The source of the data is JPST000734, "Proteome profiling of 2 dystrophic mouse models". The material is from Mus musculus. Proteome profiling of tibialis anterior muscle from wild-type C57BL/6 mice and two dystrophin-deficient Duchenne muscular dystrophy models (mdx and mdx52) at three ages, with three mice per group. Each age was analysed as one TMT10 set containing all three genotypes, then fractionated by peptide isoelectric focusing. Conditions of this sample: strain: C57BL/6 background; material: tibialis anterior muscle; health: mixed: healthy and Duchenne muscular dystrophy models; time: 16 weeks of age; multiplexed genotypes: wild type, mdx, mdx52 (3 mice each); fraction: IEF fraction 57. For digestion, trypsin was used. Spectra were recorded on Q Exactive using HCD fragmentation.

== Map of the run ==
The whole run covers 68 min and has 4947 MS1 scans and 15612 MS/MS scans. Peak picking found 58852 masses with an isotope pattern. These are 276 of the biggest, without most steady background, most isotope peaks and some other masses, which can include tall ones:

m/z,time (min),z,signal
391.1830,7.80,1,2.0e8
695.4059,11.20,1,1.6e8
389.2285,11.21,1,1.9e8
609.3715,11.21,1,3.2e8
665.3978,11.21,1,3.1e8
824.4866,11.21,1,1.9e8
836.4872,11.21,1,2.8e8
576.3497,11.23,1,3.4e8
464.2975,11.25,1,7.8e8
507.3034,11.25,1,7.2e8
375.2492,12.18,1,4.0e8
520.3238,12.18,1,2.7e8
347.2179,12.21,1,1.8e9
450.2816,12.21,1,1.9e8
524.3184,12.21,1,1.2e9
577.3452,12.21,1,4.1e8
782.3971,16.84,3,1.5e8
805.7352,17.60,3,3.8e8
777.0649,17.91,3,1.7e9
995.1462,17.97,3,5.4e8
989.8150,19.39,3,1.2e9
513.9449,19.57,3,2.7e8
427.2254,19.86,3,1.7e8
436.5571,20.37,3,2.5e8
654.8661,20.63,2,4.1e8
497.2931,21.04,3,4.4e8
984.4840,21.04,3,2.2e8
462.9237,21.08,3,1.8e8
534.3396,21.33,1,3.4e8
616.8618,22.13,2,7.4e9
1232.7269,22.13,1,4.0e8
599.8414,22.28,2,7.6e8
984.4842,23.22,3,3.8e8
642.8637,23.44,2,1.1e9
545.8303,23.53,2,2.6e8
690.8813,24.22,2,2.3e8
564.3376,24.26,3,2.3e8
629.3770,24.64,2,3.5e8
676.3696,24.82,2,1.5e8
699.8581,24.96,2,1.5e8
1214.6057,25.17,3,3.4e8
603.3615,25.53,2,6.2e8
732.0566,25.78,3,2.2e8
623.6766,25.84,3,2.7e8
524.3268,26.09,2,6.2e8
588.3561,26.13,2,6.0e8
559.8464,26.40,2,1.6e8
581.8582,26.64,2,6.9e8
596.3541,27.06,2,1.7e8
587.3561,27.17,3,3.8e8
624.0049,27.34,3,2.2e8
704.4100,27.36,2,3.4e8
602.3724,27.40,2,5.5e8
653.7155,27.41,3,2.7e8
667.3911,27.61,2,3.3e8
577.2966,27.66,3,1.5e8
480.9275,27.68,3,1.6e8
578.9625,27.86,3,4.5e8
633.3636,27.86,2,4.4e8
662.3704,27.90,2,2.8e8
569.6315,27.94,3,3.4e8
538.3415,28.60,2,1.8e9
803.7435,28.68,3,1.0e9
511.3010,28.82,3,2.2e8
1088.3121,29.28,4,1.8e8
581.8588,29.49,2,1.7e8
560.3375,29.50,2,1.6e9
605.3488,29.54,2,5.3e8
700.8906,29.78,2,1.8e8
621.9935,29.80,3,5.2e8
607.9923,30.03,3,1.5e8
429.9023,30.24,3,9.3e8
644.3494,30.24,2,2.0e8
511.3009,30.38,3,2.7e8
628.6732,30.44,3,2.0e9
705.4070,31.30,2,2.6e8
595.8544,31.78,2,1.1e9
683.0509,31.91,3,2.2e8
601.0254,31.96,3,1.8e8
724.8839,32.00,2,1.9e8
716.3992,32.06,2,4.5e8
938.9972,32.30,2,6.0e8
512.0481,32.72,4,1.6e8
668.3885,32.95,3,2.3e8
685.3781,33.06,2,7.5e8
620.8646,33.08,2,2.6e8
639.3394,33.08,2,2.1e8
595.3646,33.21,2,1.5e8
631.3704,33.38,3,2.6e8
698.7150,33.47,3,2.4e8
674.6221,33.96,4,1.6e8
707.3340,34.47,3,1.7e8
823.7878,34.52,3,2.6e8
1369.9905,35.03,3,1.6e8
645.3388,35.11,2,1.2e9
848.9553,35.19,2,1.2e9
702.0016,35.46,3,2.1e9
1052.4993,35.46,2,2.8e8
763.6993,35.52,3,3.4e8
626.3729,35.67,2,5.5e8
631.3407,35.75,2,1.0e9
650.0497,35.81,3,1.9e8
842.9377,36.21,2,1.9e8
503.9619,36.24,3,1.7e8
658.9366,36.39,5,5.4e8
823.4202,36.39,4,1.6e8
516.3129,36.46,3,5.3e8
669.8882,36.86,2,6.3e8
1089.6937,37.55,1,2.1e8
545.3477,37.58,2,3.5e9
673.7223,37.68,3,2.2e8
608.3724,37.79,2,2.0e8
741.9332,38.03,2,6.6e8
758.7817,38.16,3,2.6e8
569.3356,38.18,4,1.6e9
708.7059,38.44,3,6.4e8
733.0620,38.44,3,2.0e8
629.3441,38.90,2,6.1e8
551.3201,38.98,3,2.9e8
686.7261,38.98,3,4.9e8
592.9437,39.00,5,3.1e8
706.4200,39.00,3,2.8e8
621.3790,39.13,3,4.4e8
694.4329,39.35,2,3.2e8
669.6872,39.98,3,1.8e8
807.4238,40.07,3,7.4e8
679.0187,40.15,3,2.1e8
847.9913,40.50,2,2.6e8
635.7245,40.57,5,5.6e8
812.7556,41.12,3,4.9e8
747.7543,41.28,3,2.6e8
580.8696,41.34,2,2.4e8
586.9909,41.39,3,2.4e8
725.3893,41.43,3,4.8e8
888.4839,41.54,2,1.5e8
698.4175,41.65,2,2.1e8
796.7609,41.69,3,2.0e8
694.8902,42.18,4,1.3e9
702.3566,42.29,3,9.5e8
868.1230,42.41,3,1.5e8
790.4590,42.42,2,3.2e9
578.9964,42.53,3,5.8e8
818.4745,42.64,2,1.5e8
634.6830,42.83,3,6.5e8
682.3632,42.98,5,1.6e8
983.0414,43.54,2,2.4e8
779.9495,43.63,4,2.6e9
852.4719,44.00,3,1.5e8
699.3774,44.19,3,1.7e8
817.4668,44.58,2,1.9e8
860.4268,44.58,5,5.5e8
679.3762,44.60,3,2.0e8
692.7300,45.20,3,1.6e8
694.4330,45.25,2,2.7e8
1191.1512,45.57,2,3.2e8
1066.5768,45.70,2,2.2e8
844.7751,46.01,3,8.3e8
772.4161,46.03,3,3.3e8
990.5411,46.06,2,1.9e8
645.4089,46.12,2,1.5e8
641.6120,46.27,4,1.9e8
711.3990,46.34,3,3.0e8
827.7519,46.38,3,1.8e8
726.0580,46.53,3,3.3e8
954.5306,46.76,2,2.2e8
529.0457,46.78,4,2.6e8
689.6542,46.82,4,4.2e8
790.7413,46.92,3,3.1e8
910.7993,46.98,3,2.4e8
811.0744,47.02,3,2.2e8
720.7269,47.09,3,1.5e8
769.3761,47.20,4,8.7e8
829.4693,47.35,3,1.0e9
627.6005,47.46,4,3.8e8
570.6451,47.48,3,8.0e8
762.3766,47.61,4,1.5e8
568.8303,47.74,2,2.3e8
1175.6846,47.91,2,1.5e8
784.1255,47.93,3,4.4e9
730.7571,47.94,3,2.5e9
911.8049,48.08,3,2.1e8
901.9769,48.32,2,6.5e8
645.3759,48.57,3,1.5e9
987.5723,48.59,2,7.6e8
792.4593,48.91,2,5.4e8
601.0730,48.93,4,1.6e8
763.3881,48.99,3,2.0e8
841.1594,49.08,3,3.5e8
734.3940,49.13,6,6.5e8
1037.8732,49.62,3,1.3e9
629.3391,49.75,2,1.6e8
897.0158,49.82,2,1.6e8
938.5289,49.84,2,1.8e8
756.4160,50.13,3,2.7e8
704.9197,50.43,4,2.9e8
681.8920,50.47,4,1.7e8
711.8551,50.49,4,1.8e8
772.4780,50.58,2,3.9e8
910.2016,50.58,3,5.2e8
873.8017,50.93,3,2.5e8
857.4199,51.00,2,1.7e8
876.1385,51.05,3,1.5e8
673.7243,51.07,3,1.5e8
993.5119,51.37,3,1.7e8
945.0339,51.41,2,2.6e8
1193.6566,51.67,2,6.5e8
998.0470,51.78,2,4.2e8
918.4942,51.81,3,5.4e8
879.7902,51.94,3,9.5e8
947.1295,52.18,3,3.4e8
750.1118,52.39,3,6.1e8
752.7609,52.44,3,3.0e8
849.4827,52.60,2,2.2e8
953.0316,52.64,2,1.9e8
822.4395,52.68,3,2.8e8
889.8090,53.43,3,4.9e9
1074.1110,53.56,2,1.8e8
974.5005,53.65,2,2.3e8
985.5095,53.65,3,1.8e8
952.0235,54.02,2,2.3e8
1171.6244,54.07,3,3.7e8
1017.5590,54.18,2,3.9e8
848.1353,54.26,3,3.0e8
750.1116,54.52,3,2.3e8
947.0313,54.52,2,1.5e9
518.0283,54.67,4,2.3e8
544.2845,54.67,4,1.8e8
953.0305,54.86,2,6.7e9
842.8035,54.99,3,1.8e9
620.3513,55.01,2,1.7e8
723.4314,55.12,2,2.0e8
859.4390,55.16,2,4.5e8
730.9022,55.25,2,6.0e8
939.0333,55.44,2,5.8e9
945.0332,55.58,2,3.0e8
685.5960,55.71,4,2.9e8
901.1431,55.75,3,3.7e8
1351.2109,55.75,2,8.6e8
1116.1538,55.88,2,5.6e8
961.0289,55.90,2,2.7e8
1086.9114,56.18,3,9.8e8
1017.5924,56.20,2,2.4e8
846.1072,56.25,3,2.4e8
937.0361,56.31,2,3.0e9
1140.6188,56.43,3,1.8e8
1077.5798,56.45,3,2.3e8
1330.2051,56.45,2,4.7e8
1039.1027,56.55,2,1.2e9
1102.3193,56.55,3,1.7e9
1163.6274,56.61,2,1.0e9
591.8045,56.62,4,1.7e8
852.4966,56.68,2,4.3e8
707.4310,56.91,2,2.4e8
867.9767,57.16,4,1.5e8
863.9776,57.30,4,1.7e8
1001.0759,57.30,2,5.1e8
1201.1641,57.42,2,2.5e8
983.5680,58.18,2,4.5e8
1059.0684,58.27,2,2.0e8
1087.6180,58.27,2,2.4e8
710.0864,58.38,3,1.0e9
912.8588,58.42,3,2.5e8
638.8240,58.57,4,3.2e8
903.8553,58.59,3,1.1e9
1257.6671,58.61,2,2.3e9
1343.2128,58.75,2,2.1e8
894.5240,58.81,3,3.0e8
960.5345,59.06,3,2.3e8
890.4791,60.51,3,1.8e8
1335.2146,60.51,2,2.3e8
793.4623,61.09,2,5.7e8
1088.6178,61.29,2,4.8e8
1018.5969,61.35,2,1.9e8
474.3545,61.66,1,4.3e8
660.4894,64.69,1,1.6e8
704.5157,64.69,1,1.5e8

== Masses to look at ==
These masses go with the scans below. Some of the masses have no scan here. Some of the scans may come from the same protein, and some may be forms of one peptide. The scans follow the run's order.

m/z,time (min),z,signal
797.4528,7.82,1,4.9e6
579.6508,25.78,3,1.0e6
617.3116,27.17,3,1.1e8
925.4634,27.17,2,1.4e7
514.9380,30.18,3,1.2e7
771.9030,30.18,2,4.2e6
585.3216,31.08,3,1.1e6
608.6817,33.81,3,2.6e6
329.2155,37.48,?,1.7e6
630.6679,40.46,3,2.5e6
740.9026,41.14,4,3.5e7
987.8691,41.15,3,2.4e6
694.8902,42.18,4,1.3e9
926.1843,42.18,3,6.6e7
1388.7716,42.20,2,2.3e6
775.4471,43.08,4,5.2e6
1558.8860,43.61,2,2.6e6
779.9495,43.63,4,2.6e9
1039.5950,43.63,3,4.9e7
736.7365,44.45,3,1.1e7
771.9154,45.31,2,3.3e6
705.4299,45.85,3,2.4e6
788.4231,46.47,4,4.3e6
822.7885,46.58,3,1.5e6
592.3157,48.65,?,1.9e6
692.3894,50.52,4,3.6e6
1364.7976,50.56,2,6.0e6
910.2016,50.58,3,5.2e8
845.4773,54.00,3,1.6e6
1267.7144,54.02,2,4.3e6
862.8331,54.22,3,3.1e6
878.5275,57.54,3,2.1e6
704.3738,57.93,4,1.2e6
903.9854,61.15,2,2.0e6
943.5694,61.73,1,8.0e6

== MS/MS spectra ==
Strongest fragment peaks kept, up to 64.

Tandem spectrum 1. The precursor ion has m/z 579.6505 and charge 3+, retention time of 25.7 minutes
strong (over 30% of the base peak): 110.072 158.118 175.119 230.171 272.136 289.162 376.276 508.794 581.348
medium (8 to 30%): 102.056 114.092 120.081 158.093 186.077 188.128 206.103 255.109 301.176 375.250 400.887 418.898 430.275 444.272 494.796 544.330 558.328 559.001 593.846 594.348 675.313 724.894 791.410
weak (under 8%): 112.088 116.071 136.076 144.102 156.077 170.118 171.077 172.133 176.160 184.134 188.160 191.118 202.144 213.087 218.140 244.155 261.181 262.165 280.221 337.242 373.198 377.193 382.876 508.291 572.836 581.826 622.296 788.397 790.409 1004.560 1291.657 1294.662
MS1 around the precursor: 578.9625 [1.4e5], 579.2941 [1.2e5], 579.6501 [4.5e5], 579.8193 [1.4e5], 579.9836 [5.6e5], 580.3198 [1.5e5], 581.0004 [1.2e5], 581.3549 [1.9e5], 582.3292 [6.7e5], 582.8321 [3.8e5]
Candidate: [TMT6plex]-K[TMT6plex]NGEEVAFDNR (99%)
Source protein: Titin (Ttn, A2ASS6)
Peak assignments:
y1	175.12
y2	289.16
y5	622.30
b4^2	444.27
b5^2	508.79
b6^2	558.33
b7^2	593.85
b9^2	724.89
y1-NH3	158.09
y2-NH3	272.14
imm. E	102.06
imm. R-NH3	112.09
imm. F	120.08
tag ion	230.17
b7^2 13C	594.35

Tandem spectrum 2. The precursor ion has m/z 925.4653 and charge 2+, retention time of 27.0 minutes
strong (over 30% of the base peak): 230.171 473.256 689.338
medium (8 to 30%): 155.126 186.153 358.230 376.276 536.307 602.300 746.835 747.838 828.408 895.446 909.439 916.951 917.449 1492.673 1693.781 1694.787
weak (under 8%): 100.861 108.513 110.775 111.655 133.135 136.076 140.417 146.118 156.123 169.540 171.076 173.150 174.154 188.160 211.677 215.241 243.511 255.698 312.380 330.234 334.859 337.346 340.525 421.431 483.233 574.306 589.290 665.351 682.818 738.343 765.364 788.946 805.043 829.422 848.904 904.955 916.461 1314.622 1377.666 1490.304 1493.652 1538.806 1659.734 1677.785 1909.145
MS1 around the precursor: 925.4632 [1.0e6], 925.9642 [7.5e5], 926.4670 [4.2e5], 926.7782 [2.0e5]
Candidate: [TMT6plex]-QDEYTRYEC[Carbamidomethyl]K[TMT6plex] (99%)
Source protein: Titin (Ttn, A2ASS6)
Peak assignments:
y1	376.28
y2	536.31
y3	665.35
y4	828.41
y8	1377.67
y8^2	689.34
b1	358.23
b2	473.26
b3	602.30
b4	765.36
b8	1314.62
y9-NH3^2	738.34
a1	330.23
a3	574.31
prec-H2O^2	916.46
prec-NH3^2	916.95
imm. Y	136.08
tag ion	230.17
prec-NH3^2 13C	917.45

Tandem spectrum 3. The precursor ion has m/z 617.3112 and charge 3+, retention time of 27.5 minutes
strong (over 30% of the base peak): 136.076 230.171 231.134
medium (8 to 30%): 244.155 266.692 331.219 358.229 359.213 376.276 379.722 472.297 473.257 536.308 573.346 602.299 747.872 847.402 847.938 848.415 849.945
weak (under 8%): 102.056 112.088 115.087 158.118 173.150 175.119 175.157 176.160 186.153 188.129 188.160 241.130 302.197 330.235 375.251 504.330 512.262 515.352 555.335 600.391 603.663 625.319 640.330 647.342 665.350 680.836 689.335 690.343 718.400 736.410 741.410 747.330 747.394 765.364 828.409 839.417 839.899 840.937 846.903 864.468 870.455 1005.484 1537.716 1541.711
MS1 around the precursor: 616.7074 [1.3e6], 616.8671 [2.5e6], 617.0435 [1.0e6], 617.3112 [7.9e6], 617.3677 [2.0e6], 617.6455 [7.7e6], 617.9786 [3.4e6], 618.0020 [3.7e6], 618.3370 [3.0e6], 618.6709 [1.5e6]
Same neutral mass as scan 2, in a different charge state and at about the same time. Shared peaks include that scan's b2, b3, b4, y1, y2, y3, y4 and y8^2.
Candidate: [TMT6plex]-QDEYTRYEC[Carbamidomethyl]K[TMT6plex] (99%)
Source protein: Titin (Ttn, A2ASS6)
Peak assignments:
y1	376.28
y2	536.31
y3	665.35
y4	828.41
y8^2	689.34
b1	358.23
b2	473.26
b3	602.30
b4	765.36
y3-H2O	647.34
b6-NH3	1005.48
a1	330.24
imm. E	102.06
imm. R-NH3	112.09
imm. Y	136.08
tag ion	230.17

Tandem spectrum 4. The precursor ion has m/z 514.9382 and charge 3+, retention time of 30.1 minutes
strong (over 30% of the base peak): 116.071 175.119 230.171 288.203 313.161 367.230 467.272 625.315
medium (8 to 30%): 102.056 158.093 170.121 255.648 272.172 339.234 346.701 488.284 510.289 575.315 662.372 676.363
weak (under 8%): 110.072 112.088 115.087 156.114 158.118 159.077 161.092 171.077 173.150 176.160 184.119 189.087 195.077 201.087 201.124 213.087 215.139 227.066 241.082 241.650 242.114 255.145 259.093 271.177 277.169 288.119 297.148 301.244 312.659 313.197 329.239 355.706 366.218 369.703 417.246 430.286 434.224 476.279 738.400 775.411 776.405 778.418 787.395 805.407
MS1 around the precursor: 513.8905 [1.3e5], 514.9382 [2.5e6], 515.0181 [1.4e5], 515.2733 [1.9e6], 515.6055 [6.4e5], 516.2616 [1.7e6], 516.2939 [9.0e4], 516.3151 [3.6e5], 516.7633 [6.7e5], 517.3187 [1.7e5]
Candidate: [TMT6plex]-HE[Methyl]DLETSAELR (90%)
Source protein: Titin (Ttn, A2ASS6)
Peak assignments:
y1	175.12
y2	288.20
y3	417.25
y4	488.28
y5	575.32
y6	676.36
y7	805.41
b1	367.23
b1^2	184.12
b2	510.29
b2^2	255.65
b3	625.32
b3^2	313.16
b4	738.40
b4^2	369.70
b5^2	434.22
y1-NH3	158.09
y2-NH3	271.18
y7-H2O	787.40
a1	339.23
int. SA	159.08
int. TS-CO	161.09
int. TS-H2O	171.08
int. TS	189.09
int. AE	201.09
int. E[Methyl]D-H2O	241.08
int. E[Methyl]D	259.09
int. SAE	288.12
imm. E	102.06
imm. H	110.07
imm. R-NH3	112.09
tag ion	230.17

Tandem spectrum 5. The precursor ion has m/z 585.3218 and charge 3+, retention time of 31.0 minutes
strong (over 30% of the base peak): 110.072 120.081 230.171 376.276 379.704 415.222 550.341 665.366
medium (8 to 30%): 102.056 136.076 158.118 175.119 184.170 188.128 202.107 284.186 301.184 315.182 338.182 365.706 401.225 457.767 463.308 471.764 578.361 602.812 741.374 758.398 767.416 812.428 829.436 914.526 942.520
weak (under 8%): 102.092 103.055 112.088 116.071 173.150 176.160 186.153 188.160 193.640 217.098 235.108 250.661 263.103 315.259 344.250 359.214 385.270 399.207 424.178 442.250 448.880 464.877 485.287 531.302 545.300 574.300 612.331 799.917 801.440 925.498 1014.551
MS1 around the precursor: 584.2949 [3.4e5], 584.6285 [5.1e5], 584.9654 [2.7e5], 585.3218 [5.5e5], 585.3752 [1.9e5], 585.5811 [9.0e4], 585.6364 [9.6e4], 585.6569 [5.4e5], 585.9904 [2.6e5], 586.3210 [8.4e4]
Candidate: [TMT6plex]-RNEEAIFDSSK[TMT6plex] (99%)
Source protein: Titin (Ttn, A2ASS6)
Peak assignments:
y1	376.28
y2	463.31
y3	550.34
y4	665.37
y5	812.43
b1^2	193.64
b2^2	250.66
b3^2	315.18
b4	758.40
b4^2	379.70
b5	829.44
b5^2	415.22
b6	942.52
b6^2	471.76
b7^2	545.30
b8^2	602.81
b3-NH3	612.33
b4-NH3	741.37
b6-NH3	925.50
a5	801.44
a6	914.53
int. FD-CO	235.11
int. FD	263.10
imm. E	102.06
imm. R-NH3	112.09
imm. F	120.08
tag ion	230.17

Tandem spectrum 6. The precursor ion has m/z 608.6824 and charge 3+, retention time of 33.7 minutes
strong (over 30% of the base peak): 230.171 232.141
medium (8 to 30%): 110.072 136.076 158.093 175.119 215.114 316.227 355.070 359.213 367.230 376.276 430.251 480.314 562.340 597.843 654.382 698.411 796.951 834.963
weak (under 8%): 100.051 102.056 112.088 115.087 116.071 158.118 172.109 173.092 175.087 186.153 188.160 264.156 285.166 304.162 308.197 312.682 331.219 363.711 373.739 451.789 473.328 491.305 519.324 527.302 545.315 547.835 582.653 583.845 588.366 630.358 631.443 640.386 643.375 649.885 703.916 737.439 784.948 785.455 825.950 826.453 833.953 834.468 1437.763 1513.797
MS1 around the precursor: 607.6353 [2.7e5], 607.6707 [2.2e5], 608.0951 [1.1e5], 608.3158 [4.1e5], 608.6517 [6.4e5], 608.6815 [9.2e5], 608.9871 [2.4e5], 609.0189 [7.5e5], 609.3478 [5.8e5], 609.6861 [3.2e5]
Candidate: [TMT6plex]-SK[Succinyl]K[TMT6plex]YEIVADGR (75%); alternatively anything else (25%)
Source protein: Titin (Ttn, A2ASS6), if the peptide is right
Peak assignments:
y1	175.12
y2	232.14
y6	630.36
b2	545.32
b3^2	451.79
b5^2	597.84
b6^2	654.38
b7^2	703.92
b9^2	796.95
y1-NH3	158.09
y2-NH3	215.11
b2-H2O	527.30
b2-H2O^2	264.16
imm. E	102.06
imm. R-NH3	112.09
imm. Y	136.08
tag ion	230.17

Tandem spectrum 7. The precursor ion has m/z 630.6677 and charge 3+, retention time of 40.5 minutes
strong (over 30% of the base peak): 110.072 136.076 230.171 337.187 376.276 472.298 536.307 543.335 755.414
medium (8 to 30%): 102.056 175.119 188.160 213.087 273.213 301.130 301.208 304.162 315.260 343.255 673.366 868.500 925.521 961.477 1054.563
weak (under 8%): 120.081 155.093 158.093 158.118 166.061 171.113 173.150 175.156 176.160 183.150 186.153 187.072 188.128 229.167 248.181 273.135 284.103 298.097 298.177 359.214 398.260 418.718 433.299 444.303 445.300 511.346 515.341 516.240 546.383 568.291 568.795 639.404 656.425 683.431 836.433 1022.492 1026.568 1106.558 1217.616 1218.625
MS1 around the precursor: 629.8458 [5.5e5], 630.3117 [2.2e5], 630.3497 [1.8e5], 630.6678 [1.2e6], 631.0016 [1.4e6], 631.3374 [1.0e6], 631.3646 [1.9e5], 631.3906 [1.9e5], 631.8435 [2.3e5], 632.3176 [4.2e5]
Candidate: [TMT6plex]-LEAPDIGEYHC[Carbamidomethyl]K[TMT6plex] (99%)
Source protein: Titin (Ttn, A2ASS6)
Peak assignments:
y1	376.28
y2	536.31
y3	673.37
y3^2	337.19
y4	836.43
y4^2	418.72
y6	1022.49
y7^2	568.29
b1	343.26
b2	472.30
b3	543.34
b5	755.41
b6	868.50
b7	925.52
b8	1054.56
b9	1217.62
a1	315.26
a2	444.30
a3	515.34
a8	1026.57
int. IG	171.11
int. GE	187.07
int. PD	213.09
int. YH-CO	273.14
int. HC[Carbamidomethyl]	298.10
int. YH	301.13
imm. E	102.06
imm. H	110.07
imm. Y	136.08
tag ion	230.17
y7^2 13C	568.80
b9 13C	1218.63

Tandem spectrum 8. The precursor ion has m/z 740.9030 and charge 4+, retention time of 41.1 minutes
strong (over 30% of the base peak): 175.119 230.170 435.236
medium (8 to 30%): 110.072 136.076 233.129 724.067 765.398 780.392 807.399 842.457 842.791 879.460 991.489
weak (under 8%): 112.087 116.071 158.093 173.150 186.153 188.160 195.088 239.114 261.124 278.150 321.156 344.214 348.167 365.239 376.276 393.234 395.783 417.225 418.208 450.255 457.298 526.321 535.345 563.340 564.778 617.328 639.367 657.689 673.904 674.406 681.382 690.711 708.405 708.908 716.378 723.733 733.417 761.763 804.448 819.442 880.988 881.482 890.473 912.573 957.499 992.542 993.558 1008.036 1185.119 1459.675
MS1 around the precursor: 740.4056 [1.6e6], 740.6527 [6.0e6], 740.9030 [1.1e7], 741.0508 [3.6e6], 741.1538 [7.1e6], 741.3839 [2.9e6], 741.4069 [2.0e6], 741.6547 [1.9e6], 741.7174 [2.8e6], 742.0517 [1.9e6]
Candidate: [TMT6plex]-YGISDEC[Carbamidomethyl]K[TMT6plex]SDK[TMT6plex]VVIQDPYR selected as M+1 (99%)
Source protein: Titin (Ttn, A2ASS6)
Peak assignments:
y1	175.12
y3	435.24
y7	890.47
y9^2	673.90
b1	393.23
b2	450.26
b3	563.34
b5	765.40
b10^2	807.40
b11^3	657.69
b12^3	690.71
b13^3	723.73
b16^3	842.46
y1-NH3	158.09
y2-NH3	321.16
y3-H2O	417.23
y3-NH3	418.21
a1	365.24
a3	535.35
int. PY-CO	233.13
int. PY	261.12
imm. R-NH3	112.09
imm. Y	136.08
tag ion	230.17
y9^2 13C	674.41
b13^3 13C	724.07
b16^3 13C	842.79

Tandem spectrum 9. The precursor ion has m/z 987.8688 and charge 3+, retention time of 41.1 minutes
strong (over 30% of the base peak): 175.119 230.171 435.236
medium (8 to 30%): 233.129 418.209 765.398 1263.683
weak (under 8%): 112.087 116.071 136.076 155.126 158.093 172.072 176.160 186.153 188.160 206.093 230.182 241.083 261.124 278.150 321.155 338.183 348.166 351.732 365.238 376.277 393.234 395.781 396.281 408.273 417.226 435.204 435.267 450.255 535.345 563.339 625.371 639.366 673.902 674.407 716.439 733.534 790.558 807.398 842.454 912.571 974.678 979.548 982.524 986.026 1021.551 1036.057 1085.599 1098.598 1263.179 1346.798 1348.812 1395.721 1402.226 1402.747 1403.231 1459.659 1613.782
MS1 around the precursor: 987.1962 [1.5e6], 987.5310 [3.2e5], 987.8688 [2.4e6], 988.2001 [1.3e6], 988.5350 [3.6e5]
Candidate: [TMT6plex]-YGISDEC[Carbamidomethyl]K[TMT6plex]SDK[TMT6plex]VVIQDPYR selected as M+2 (99%)
Source protein: Titin (Ttn, A2ASS6)
Peak assignments:
y1	175.12
y2	338.18
y3	435.24
y9	1346.80
y9^2	673.90
b1	393.23
b2	450.26
b3	563.34
b5	765.40
b10	1613.78
b10^2	807.40
b11^2	986.03
b16^2	1263.18
y1-NH3	158.09
y2-NH3	321.16
y3-H2O	417.23
y3-NH3	418.21
a1	365.24
a3	535.35
int. PY-CO	233.13
int. PY	261.12
imm. R-NH3	112.09
imm. Y	136.08
tag ion	230.17
y9^2 13C	674.41
b16^2 13C	1263.68

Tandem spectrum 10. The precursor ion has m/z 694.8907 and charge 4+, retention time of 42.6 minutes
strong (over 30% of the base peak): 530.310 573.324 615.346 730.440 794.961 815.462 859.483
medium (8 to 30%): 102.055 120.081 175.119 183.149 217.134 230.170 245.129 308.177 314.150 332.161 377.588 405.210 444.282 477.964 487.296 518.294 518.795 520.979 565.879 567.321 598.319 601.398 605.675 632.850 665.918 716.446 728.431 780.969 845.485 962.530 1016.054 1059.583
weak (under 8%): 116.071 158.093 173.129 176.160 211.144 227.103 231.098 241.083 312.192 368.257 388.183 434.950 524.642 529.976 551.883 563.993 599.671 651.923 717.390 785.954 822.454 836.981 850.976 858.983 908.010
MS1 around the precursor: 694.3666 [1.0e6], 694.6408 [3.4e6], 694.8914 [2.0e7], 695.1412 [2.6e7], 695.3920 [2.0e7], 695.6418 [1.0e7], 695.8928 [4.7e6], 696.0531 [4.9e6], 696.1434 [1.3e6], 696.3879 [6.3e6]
Candidate: [TMT6plex]-K[TMT6plex]K[TMT6plex]GEAEEEEPFSLPLTER (99%)
Source protein: Titin (Ttn, A2ASS6)
Peak assignments:
y1	175.12
y3	405.21
y4	518.29
y5	615.35
y5^2	308.18
y6	728.43
y7	815.46
y8	962.53
y9	1059.58
b4^2	565.88
b4^3	377.59
b5^2	601.40
b6^2	665.92
b6^3	444.28
b7^2	730.44
b7^3	487.30
b8^2	794.96
b8^3	530.31
b9^2	859.48
b9^3	573.32
b10^2	908.01
b10^3	605.68
y1-NH3	158.09
y3-NH3	388.18
y5-NH3	598.32
b8-H2O^2	785.95
b9-NH3^2	850.98
b12-H2O^2	1016.05
int. LP-CO	183.15
int. LP	211.14
int. PF-CO	217.13
int. EP	227.10
int. TE	231.10
int. PF	245.13
int. PLT	312.19
int. PFS-H2O	314.15
int. PFS	332.16
imm. E	102.06
imm. F	120.08
tag ion	230.17

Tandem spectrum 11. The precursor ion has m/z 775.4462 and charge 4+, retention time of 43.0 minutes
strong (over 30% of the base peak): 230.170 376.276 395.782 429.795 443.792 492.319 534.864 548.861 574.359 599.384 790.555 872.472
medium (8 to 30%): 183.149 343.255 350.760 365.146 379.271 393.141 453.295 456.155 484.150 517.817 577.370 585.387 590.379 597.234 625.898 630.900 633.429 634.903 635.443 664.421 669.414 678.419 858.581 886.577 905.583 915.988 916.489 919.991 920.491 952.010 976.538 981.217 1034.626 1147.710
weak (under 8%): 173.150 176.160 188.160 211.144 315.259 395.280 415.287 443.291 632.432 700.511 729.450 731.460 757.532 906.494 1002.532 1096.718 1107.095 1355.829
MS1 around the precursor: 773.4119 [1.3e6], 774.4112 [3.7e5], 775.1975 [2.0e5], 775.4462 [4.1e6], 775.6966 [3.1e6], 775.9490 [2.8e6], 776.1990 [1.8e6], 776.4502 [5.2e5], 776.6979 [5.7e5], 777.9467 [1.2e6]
Candidate: [TMT6plex]-LK[TMT6plex]GEPLTASPD[Dehydrated]C[Carbamidomethyl]EIIEDGK[TMT6plex]K[TMT6plex] (75%); alternatively [TMT6plex]-LK[TMT6plex]GEPLTASPDC[Carbamidomethyl]E[Dehydrated]IIEDGK[TMT6plex]K[TMT6plex] (15%)
These differ only in where the modification sits.
Source protein: Titin (Ttn, A2ASS6)
Peak assignments under the best match:
y1	376.28
y3	790.56
y3^2	395.78
y4	905.58
y4^2	453.30
y5	1034.63
y5^2	517.82
y6	1147.71
y6^2	574.36
y7^2	630.90
y11^2	872.47
y12^2	915.99
y16^2	1107.10
b1	343.26
b2	700.51
b2^2	350.76
b3	757.53
b3^2	379.27
b4	886.58
b4^2	443.79
b5^2	492.32
b6	1096.72
b6^2	548.86
b7^2	599.38
b8^2	634.90
b9	1355.83
b9^2	678.42
b13^2	919.99
b14^2	976.54
b7-H2O^2	590.38
b8-H2O^2	625.90
b9-H2O^2	669.41
a1	315.26
a4	858.58
int. PL-CO	183.15
int. PL	211.14
int. K[TMT6plex]G	415.29
int. PD[Dehydrated]C[Carbamidomethyl]E	484.15
int. PD[Dehydrated]C[Carbamidomethyl]EI	597.23
tag ion	230.17
y12^2 13C	916.49
b13^2 13C	920.49

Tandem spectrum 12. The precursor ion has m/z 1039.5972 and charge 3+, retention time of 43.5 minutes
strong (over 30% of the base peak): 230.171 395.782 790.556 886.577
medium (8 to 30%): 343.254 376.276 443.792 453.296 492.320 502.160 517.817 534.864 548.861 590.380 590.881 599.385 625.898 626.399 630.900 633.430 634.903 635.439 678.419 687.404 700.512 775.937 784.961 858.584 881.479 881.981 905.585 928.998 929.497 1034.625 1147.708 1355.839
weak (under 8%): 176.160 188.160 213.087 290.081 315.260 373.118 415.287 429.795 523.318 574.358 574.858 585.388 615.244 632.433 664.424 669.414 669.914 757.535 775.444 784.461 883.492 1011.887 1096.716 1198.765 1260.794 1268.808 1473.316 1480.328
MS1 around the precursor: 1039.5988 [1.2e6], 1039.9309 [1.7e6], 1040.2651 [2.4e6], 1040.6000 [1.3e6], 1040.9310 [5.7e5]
Candidate: [TMT6plex]-LK[TMT6plex]GEPLTASPDC[Carbamidomethyl]EIIEDGK[TMT6plex]K[TMT6plex] (99%)
Source protein: Titin (Ttn, A2ASS6)
Peak assignments:
y1	376.28
y3	790.56
y3^2	395.78
y4	905.59
y4^2	453.30
y5	1034.63
y5^2	517.82
y6	1147.71
y6^2	574.36
y7	1260.79
y7^2	630.90
y9^2	775.44
y11^2	881.48
b1	343.25
b2	700.51
b3	757.54
b4	886.58
b4^2	443.79
b5^2	492.32
b6	1096.72
b6^2	548.86
b7^2	599.39
b8	1268.81
b8^2	634.90
b9	1355.84
b9^2	678.42
b11^2	784.46
b13^2	929.00
b7-H2O^2	590.38
b8-H2O^2	625.90
b9-H2O^2	669.41
a1	315.26
a4	858.58
int. PD	213.09
int. C[Carbamidomethyl]E	290.08
int. PDC[Carbamidomethyl]	373.12
int. K[TMT6plex]G	415.29
int. PDC[Carbamidomethyl]E	502.16
int. PDC[Carbamidomethyl]EI	615.24
tag ion	230.17
y6^2 13C	574.86
b7-H2O^2 13C	590.88
b8-H2O^2 13C	626.40
b9-H2O^2 13C	669.91
b11^2 13C	784.96
y11^2 13C	881.98
b13^2 13C	929.50

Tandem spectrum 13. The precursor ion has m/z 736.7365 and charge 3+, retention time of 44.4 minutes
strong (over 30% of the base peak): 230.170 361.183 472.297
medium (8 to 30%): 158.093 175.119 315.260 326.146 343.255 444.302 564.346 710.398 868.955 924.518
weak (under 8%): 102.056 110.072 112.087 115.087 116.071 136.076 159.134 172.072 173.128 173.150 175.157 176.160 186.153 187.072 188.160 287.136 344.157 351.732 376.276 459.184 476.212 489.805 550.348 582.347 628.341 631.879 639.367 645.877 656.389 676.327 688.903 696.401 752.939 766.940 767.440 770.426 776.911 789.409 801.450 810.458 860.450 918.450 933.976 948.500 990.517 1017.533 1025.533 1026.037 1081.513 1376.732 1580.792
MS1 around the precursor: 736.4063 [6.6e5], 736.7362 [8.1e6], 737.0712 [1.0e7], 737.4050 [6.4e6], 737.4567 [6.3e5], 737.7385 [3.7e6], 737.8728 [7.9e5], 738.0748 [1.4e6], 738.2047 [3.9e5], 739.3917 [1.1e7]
Candidate: not identified

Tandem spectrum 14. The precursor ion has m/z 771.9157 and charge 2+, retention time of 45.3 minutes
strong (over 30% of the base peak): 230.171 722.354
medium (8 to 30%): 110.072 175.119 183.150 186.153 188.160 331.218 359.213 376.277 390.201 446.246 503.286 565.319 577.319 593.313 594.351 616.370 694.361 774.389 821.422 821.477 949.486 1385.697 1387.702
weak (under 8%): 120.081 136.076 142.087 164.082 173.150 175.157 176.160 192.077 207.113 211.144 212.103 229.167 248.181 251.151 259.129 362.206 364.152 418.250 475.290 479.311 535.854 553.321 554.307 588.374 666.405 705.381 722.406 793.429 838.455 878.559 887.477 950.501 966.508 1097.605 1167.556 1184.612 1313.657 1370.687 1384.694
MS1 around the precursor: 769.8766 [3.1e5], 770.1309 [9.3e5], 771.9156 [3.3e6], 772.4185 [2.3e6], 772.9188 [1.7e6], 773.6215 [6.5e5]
Candidate: [TMT6plex]-ESFEVQW[Dioxidation]K[TMT6plex] (90%)
Source protein: Titin (Ttn, A2ASS6)
Peak assignments:
y1	376.28
y2	594.35
y3	722.41
y4	821.48
y7	1184.61
b1	359.21
b2	446.25
b3	593.31
b4	722.35
b5	821.42
b6	949.49
b7	1167.56
y2-NH3	577.32
y3-NH3	705.38
a1	331.22
a2	418.25
a3	565.32
a4	694.36
a5	793.43
int. SFE	364.15
imm. F	120.08
tag ion	230.17

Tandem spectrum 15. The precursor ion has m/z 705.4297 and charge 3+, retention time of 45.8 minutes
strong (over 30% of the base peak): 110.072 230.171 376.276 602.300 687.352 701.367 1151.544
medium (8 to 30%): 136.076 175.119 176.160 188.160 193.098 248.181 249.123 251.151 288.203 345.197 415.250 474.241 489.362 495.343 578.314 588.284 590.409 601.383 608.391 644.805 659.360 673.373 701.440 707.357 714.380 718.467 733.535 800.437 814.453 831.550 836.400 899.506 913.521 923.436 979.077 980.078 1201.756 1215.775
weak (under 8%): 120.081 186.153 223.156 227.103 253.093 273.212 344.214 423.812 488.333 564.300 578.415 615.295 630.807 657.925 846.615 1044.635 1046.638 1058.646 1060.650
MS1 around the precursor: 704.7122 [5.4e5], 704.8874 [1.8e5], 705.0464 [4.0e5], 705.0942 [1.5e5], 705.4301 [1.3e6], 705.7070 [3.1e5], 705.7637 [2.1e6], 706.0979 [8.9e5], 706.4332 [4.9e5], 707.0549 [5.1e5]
Candidate: unassigned

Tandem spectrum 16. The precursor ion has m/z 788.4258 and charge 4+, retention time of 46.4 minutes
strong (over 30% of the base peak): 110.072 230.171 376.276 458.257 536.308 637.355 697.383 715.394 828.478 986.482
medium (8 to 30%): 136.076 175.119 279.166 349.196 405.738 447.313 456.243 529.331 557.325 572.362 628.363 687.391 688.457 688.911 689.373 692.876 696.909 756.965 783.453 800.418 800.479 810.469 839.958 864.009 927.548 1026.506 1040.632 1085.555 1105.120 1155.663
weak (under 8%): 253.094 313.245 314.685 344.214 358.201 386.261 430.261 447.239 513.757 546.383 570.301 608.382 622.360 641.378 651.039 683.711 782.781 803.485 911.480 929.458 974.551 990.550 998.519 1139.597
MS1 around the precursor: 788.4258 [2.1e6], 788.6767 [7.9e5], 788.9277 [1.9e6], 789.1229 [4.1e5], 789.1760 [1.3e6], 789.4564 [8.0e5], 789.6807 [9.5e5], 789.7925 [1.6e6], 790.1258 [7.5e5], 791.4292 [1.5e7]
Candidate: [TMT6plex]-NNVASLVIN[Deamidated]K[TMT6plex]VDHSDVGEYTC[Carbamidomethyl]K[TMT6plex] (99%)
Source protein: Titin (Ttn, A2ASS6)
Peak assignments:
y1	376.28
y2	536.31
y3	637.36
y4	800.42
y5	929.46
y6	986.48
y7	1085.56
y13^2	998.52
b1	344.21
b2	458.26
b3	557.33
b4	628.36
b5	715.39
b6	828.48
b7	927.55
b8	1040.63
b9	1155.66
b10^2	756.97
b12^2	864.01
b14^3	651.04
b5-H2O	697.38
b6-H2O	810.47
a2	430.26
a3	529.33
a6	800.48
int. DH	253.09
int. N[Deamidated]K[TMT6plex]V	572.36
int. N[Deamidated]K[TMT6plex]VD	687.39
imm. H	110.07
imm. Y	136.08
tag ion	230.17

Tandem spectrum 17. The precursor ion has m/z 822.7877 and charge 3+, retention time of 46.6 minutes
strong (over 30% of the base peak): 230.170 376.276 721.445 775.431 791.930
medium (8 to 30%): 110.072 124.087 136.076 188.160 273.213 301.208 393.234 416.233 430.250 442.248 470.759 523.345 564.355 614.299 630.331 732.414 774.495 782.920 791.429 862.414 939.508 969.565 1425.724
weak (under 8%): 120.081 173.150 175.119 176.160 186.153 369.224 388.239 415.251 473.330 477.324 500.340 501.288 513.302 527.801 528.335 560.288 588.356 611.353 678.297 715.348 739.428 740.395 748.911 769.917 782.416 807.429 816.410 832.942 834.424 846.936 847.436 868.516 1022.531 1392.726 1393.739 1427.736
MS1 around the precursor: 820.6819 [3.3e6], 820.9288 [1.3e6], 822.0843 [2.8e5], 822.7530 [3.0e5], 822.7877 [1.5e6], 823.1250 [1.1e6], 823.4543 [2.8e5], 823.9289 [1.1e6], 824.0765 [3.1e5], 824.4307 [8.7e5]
Candidate: [TMT6plex]-AEAEWFK[TMT6plex]ENEPLSTK[TMT6plex] (99%)
Source protein: Titin (Ttn, A2ASS6)
Peak assignments:
y1	376.28
y2	477.32
y3	564.36
y5	774.50
b1	301.21
b2	430.25
b3	501.29
b4	630.33
b5	816.41
b9^2	782.42
b10^2	846.94
a1	273.21
imm. F	120.08
tag ion	230.17
b10^2 13C	847.44

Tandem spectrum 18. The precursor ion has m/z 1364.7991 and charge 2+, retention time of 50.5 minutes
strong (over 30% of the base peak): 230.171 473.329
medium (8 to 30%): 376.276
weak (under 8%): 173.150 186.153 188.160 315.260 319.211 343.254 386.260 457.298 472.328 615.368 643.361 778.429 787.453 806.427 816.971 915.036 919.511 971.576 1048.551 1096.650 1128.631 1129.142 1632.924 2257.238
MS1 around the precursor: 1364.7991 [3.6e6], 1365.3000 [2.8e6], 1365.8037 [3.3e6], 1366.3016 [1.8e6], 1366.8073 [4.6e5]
Candidate: [TMT6plex]-IGGGEYIELK[TMT6plex]NPVIAQDPK[TMT6plex] (99%)
Source protein: Titin (Ttn, A2ASS6)
Peak assignments:
y1	376.28
y2	473.33
y5	787.45
y8	1096.65
b1	343.25
b3	457.30
b5	643.36
b6	806.43
b7	919.51
b8	1048.55
b11	1632.92
b11^2	816.97
b13^2	915.04
b14^2	971.58
b17^2	1128.63
a1	315.26
a5	615.37
a6	778.43
tag ion	230.17

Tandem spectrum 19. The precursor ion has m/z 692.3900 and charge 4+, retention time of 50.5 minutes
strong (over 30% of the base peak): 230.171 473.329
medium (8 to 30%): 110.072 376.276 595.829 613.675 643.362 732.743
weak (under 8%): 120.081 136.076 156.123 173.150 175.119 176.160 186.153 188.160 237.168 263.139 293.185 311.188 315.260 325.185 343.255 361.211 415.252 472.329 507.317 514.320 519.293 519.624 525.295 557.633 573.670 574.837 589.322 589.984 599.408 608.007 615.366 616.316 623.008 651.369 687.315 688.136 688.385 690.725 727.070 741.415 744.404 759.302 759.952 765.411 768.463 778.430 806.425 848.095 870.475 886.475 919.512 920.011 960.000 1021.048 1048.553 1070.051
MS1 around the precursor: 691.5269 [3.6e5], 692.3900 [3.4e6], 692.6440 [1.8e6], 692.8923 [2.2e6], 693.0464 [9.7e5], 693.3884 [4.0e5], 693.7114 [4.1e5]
Candidate: unidentified

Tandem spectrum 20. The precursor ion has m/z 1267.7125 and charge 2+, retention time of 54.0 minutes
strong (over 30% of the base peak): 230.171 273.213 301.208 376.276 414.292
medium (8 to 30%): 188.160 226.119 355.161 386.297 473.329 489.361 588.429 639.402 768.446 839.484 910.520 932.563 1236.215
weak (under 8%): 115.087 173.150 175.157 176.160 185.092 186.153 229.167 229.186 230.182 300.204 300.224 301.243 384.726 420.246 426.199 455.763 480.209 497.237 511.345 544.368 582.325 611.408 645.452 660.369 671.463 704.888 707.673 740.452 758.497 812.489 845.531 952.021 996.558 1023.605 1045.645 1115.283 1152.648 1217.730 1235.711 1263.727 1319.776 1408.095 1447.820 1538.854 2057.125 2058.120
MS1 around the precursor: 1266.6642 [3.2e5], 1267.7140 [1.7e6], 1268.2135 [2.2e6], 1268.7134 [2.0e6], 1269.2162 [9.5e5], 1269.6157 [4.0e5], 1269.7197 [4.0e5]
Candidate: [TMT6plex]-ALPQEAAIETTAISSSM[Oxidation]VIK[TMT6plex] (99%)
Source protein: Titin (Ttn, A2ASS6)
Peak assignments:
y1	376.28
y2	489.36
y3	588.43
y7	996.56
b1	301.21
b2	414.29
b3	511.35
b4	639.40
b5	768.45
b6	839.48
b7	910.52
b8	1023.61
b9	1152.65
b13	1538.85
y4-CH4SO	671.46
y5-CH4SO	758.50
y6-CH4SO	845.53
y7-CH4SO	932.56
y8-CH4SO	1045.65
y10-CH4SO	1217.73
y10-H2O	1263.73
y12-CH4SO	1447.82
y18-CH4SO	2057.13
a1	273.21
a2	386.30
a4	611.41
a5	740.45
prec-CH4SO^2	1235.71
int. PQ	226.12
int. PQE	355.16
int. PQEA	426.20
int. PQEAA	497.24
tag ion	230.17
prec-CH4SO^2 13C	1236.22
y18-CH4SO 13C	2058.12

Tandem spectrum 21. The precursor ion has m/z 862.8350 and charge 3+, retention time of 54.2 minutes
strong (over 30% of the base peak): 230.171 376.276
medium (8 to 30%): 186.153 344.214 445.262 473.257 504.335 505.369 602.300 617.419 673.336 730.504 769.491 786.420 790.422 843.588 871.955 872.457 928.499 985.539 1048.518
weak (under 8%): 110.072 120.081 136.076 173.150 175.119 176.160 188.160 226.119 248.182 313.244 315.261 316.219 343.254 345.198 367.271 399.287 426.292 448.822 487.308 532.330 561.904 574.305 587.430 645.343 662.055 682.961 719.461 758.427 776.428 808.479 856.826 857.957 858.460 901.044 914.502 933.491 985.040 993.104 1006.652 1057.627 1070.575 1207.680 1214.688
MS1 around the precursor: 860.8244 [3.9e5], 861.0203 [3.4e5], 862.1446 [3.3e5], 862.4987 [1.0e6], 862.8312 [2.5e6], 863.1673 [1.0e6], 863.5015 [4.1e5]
Candidate: [TMT6plex]-NEEAIFDSSK[TMT6plex]YIILQK[TMT6plex] selected as M+1 (99%)
Source protein: Titin (Ttn, A2ASS6)
Peak assignments:
y1	376.28
y2	504.34
y3	617.42
y4	730.50
y5	843.59
y6	1006.65
y9^2	769.49
b1	344.21
b2	473.26
b3	602.30
b4	673.34
b5	786.42
b6	933.49
b7	1048.52
b10^2	790.42
b11^2	871.96
b12^2	928.50
b13^2	985.04
y2-NH3	487.31
a1	316.22
a2	445.26
a3	574.31
a4	645.34
a5	758.43
prec-NH3^3	856.83
int. SSK[TMT6plex]	532.33
imm. F	120.08
imm. Y	136.08
tag ion	230.17
b11^2 13C	872.46
b13^2 13C	985.54

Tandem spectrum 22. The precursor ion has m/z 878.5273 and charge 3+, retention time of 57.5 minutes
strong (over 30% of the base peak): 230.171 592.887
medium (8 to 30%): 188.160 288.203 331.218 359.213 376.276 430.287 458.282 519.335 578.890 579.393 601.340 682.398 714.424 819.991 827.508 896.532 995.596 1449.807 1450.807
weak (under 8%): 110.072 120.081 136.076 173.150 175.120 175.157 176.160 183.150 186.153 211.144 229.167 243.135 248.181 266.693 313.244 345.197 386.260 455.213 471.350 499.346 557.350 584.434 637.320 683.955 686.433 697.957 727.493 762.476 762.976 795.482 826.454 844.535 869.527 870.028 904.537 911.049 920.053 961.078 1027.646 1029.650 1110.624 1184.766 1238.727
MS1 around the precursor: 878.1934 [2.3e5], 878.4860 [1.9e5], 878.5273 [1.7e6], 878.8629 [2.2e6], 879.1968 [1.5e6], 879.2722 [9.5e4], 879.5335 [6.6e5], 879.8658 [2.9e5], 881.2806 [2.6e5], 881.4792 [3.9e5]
Candidate: [TMT6plex]-EVE[Methyl]LLK[TMT6plex]PIEDVTIYE[Methyl]K[TMT6plex] (90%)
Source protein: Titin (Ttn, A2ASS6)
Peak assignments:
y1	376.28
y2	519.34
y3	682.40
y4	795.48
y5	896.53
y6	995.60
y7	1110.62
y10	1449.81
b1	359.21
b2	458.28
b3	601.34
b4	714.42
b5	827.51
b6	1184.77
b6^2	592.89
b8^2	697.96
b9^2	762.48
b10^2	819.99
b11^2	869.53
b12^2	920.05
b12-H2O^2	911.05
a1	331.22
a2	430.29
a4	686.43
int. PI-CO	183.15
int. PI	211.14
int. VE[Methyl]	243.14
int. PIED	455.21
int. LK[TMT6plex]	471.35
int. LLK[TMT6plex]	584.43
int. E[Methyl]LLK[TMT6plex]	727.49
imm. Y	136.08
tag ion	230.17
b11^2 13C	870.03
y10 13C	1450.81

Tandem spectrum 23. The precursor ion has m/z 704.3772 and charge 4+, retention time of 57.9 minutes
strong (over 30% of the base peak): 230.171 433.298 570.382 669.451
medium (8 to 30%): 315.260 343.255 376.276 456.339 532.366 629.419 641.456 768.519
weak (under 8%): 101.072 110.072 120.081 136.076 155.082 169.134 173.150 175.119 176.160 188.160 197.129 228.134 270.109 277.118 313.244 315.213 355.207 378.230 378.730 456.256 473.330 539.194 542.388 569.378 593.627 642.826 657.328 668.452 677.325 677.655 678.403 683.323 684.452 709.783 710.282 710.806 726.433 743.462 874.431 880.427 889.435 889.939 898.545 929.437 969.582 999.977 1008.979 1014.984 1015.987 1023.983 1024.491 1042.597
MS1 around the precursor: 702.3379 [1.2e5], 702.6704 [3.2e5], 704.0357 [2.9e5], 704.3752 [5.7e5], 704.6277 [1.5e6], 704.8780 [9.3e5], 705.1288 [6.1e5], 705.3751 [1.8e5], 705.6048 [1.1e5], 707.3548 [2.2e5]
Candidate: [TMT6plex]-IINVVPGDSGVYSFEVQNPVGK[TMT6plex] with a potassium ion in place of a proton (+37.956 Da) (unlocalised) (90%)
Source protein: Titin (Ttn, A2ASS6)
Peak assignments:
y1	376.28
y2	433.30
y3	532.37
y4	629.42
y4^2	315.21
y5	743.46
y9^2	642.83
y14^2	889.44
y17^2	1023.98
b1	343.26
b2	456.34
b3	570.38
b4	669.45
b5	768.52
y5-NH3	726.43
y14-H2O^2	880.43
y17-H2O^2	1014.98
a1	315.26
a3	542.39
a4	641.46
int. PG	155.08
int. VP-CO	169.13
int. VP	197.13
int. IN	228.13
int. PGD	270.11
imm. Q	101.07
imm. F	120.08
imm. Y	136.08
tag ion	230.17
y17^2 13C	1024.49

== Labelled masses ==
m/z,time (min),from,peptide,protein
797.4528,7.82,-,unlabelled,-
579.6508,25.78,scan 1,[TMT6plex]-K[TMT6plex]NGEEVAFDNR,Ttn
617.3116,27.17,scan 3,[TMT6plex]-QDEYTRYEC[Carbamidomethyl]K[TMT6plex],Ttn
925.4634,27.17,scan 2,[TMT6plex]-QDEYTRYEC[Carbamidomethyl]K[TMT6plex],Ttn
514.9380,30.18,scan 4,[TMT6plex]-HE[Methyl]DLETSAELR,Ttn
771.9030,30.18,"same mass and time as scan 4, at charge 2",[TMT6plex]-HE[Methyl]DLETSAELR,Ttn
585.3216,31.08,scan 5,[TMT6plex]-RNEEAIFDSSK[TMT6plex],Ttn
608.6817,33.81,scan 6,[TMT6plex]-SK[Succinyl]K[TMT6plex]YEIVADGR (uncertain),"Ttn, if the peptide is right"
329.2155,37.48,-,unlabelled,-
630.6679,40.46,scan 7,[TMT6plex]-LEAPDIGEYHC[Carbamidomethyl]K[TMT6plex],Ttn
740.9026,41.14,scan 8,[TMT6plex]-YGISDEC[Carbamidomethyl]K[TMT6plex]SDK[TMT6plex]VVIQDPYR selected as M+1,Ttn
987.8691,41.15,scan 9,[TMT6plex]-YGISDEC[Carbamidomethyl]K[TMT6plex]SDK[TMT6plex]VVIQDPYR selected as M+2,Ttn
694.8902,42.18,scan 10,[TMT6plex]-K[TMT6plex]K[TMT6plex]GEAEEEEPFSLPLTER,Ttn
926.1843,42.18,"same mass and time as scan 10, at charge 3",[TMT6plex]-K[TMT6plex]K[TMT6plex]GEAEEEEPFSLPLTER,Ttn
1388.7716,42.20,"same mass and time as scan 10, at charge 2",[TMT6plex]-K[TMT6plex]K[TMT6plex]GEAEEEEPFSLPLTER,Ttn
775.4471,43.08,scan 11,[TMT6plex]-LK[TMT6plex]GEPLTASPD[Dehydrated]C[Carbamidomethyl]EIIEDGK[TMT6plex]K[TMT6plex] (site uncertain),Ttn
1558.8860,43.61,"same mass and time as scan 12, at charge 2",[TMT6plex]-LK[TMT6plex]GEPLTASPDC[Carbamidomethyl]EIIEDGK[TMT6plex]K[TMT6plex],Ttn
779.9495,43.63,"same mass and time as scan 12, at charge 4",[TMT6plex]-LK[TMT6plex]GEPLTASPDC[Carbamidomethyl]EIIEDGK[TMT6plex]K[TMT6plex],Ttn
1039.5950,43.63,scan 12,[TMT6plex]-LK[TMT6plex]GEPLTASPDC[Carbamidomethyl]EIIEDGK[TMT6plex]K[TMT6plex],Ttn
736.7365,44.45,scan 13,unlabelled,-
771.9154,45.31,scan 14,[TMT6plex]-ESFEVQW[Dioxidation]K[TMT6plex],Ttn
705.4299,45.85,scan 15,unlabelled,-
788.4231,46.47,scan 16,[TMT6plex]-NNVASLVIN[Deamidated]K[TMT6plex]VDHSDVGEYTC[Carbamidomethyl]K[TMT6plex],Ttn
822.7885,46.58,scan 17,[TMT6plex]-AEAEWFK[TMT6plex]ENEPLSTK[TMT6plex],Ttn
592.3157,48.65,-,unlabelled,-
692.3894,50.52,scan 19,unlabelled,-
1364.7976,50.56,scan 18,[TMT6plex]-IGGGEYIELK[TMT6plex]NPVIAQDPK[TMT6plex],Ttn
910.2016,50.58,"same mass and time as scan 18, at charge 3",[TMT6plex]-IGGGEYIELK[TMT6plex]NPVIAQDPK[TMT6plex],Ttn
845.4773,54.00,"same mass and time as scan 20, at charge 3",[TMT6plex]-ALPQEAAIETTAISSSM[Oxidation]VIK[TMT6plex],Ttn
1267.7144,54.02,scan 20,[TMT6plex]-ALPQEAAIETTAISSSM[Oxidation]VIK[TMT6plex],Ttn
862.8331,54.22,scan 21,[TMT6plex]-NEEAIFDSSK[TMT6plex]YIILQK[TMT6plex] selected as M+1,Ttn
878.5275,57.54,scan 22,[TMT6plex]-EVE[Methyl]LLK[TMT6plex]PIEDVTIYE[Methyl]K[TMT6plex],Ttn
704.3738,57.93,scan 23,"[TMT6plex]-IINVVPGDSGVYSFEVQNPVGK[TMT6plex], carrying a potassium ion in place of a proton (+37.956 Da) at an undetermined site",Ttn
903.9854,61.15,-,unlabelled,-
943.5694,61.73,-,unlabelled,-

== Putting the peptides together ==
- Scans 1, 2, 3, 4, 5, 7, 8, 9, 10, 11, 12, 14, 16, 17, 18, 20, 21, 22 and 23: 16 peptides of Titin (Ttn, A2ASS6). These scans cover residues 7408-7419, 7960-7981, 8207-8216, 8533-8554, 9706-9716, 13185-13200, 13574-13593, 14367-14374, 14463-14479, 14557-14567, 14818-14832, 16348-16366, 16525-16542, 17368-17386 and 18353-18372 of its 35213 residues. Scan 6 may belong here too.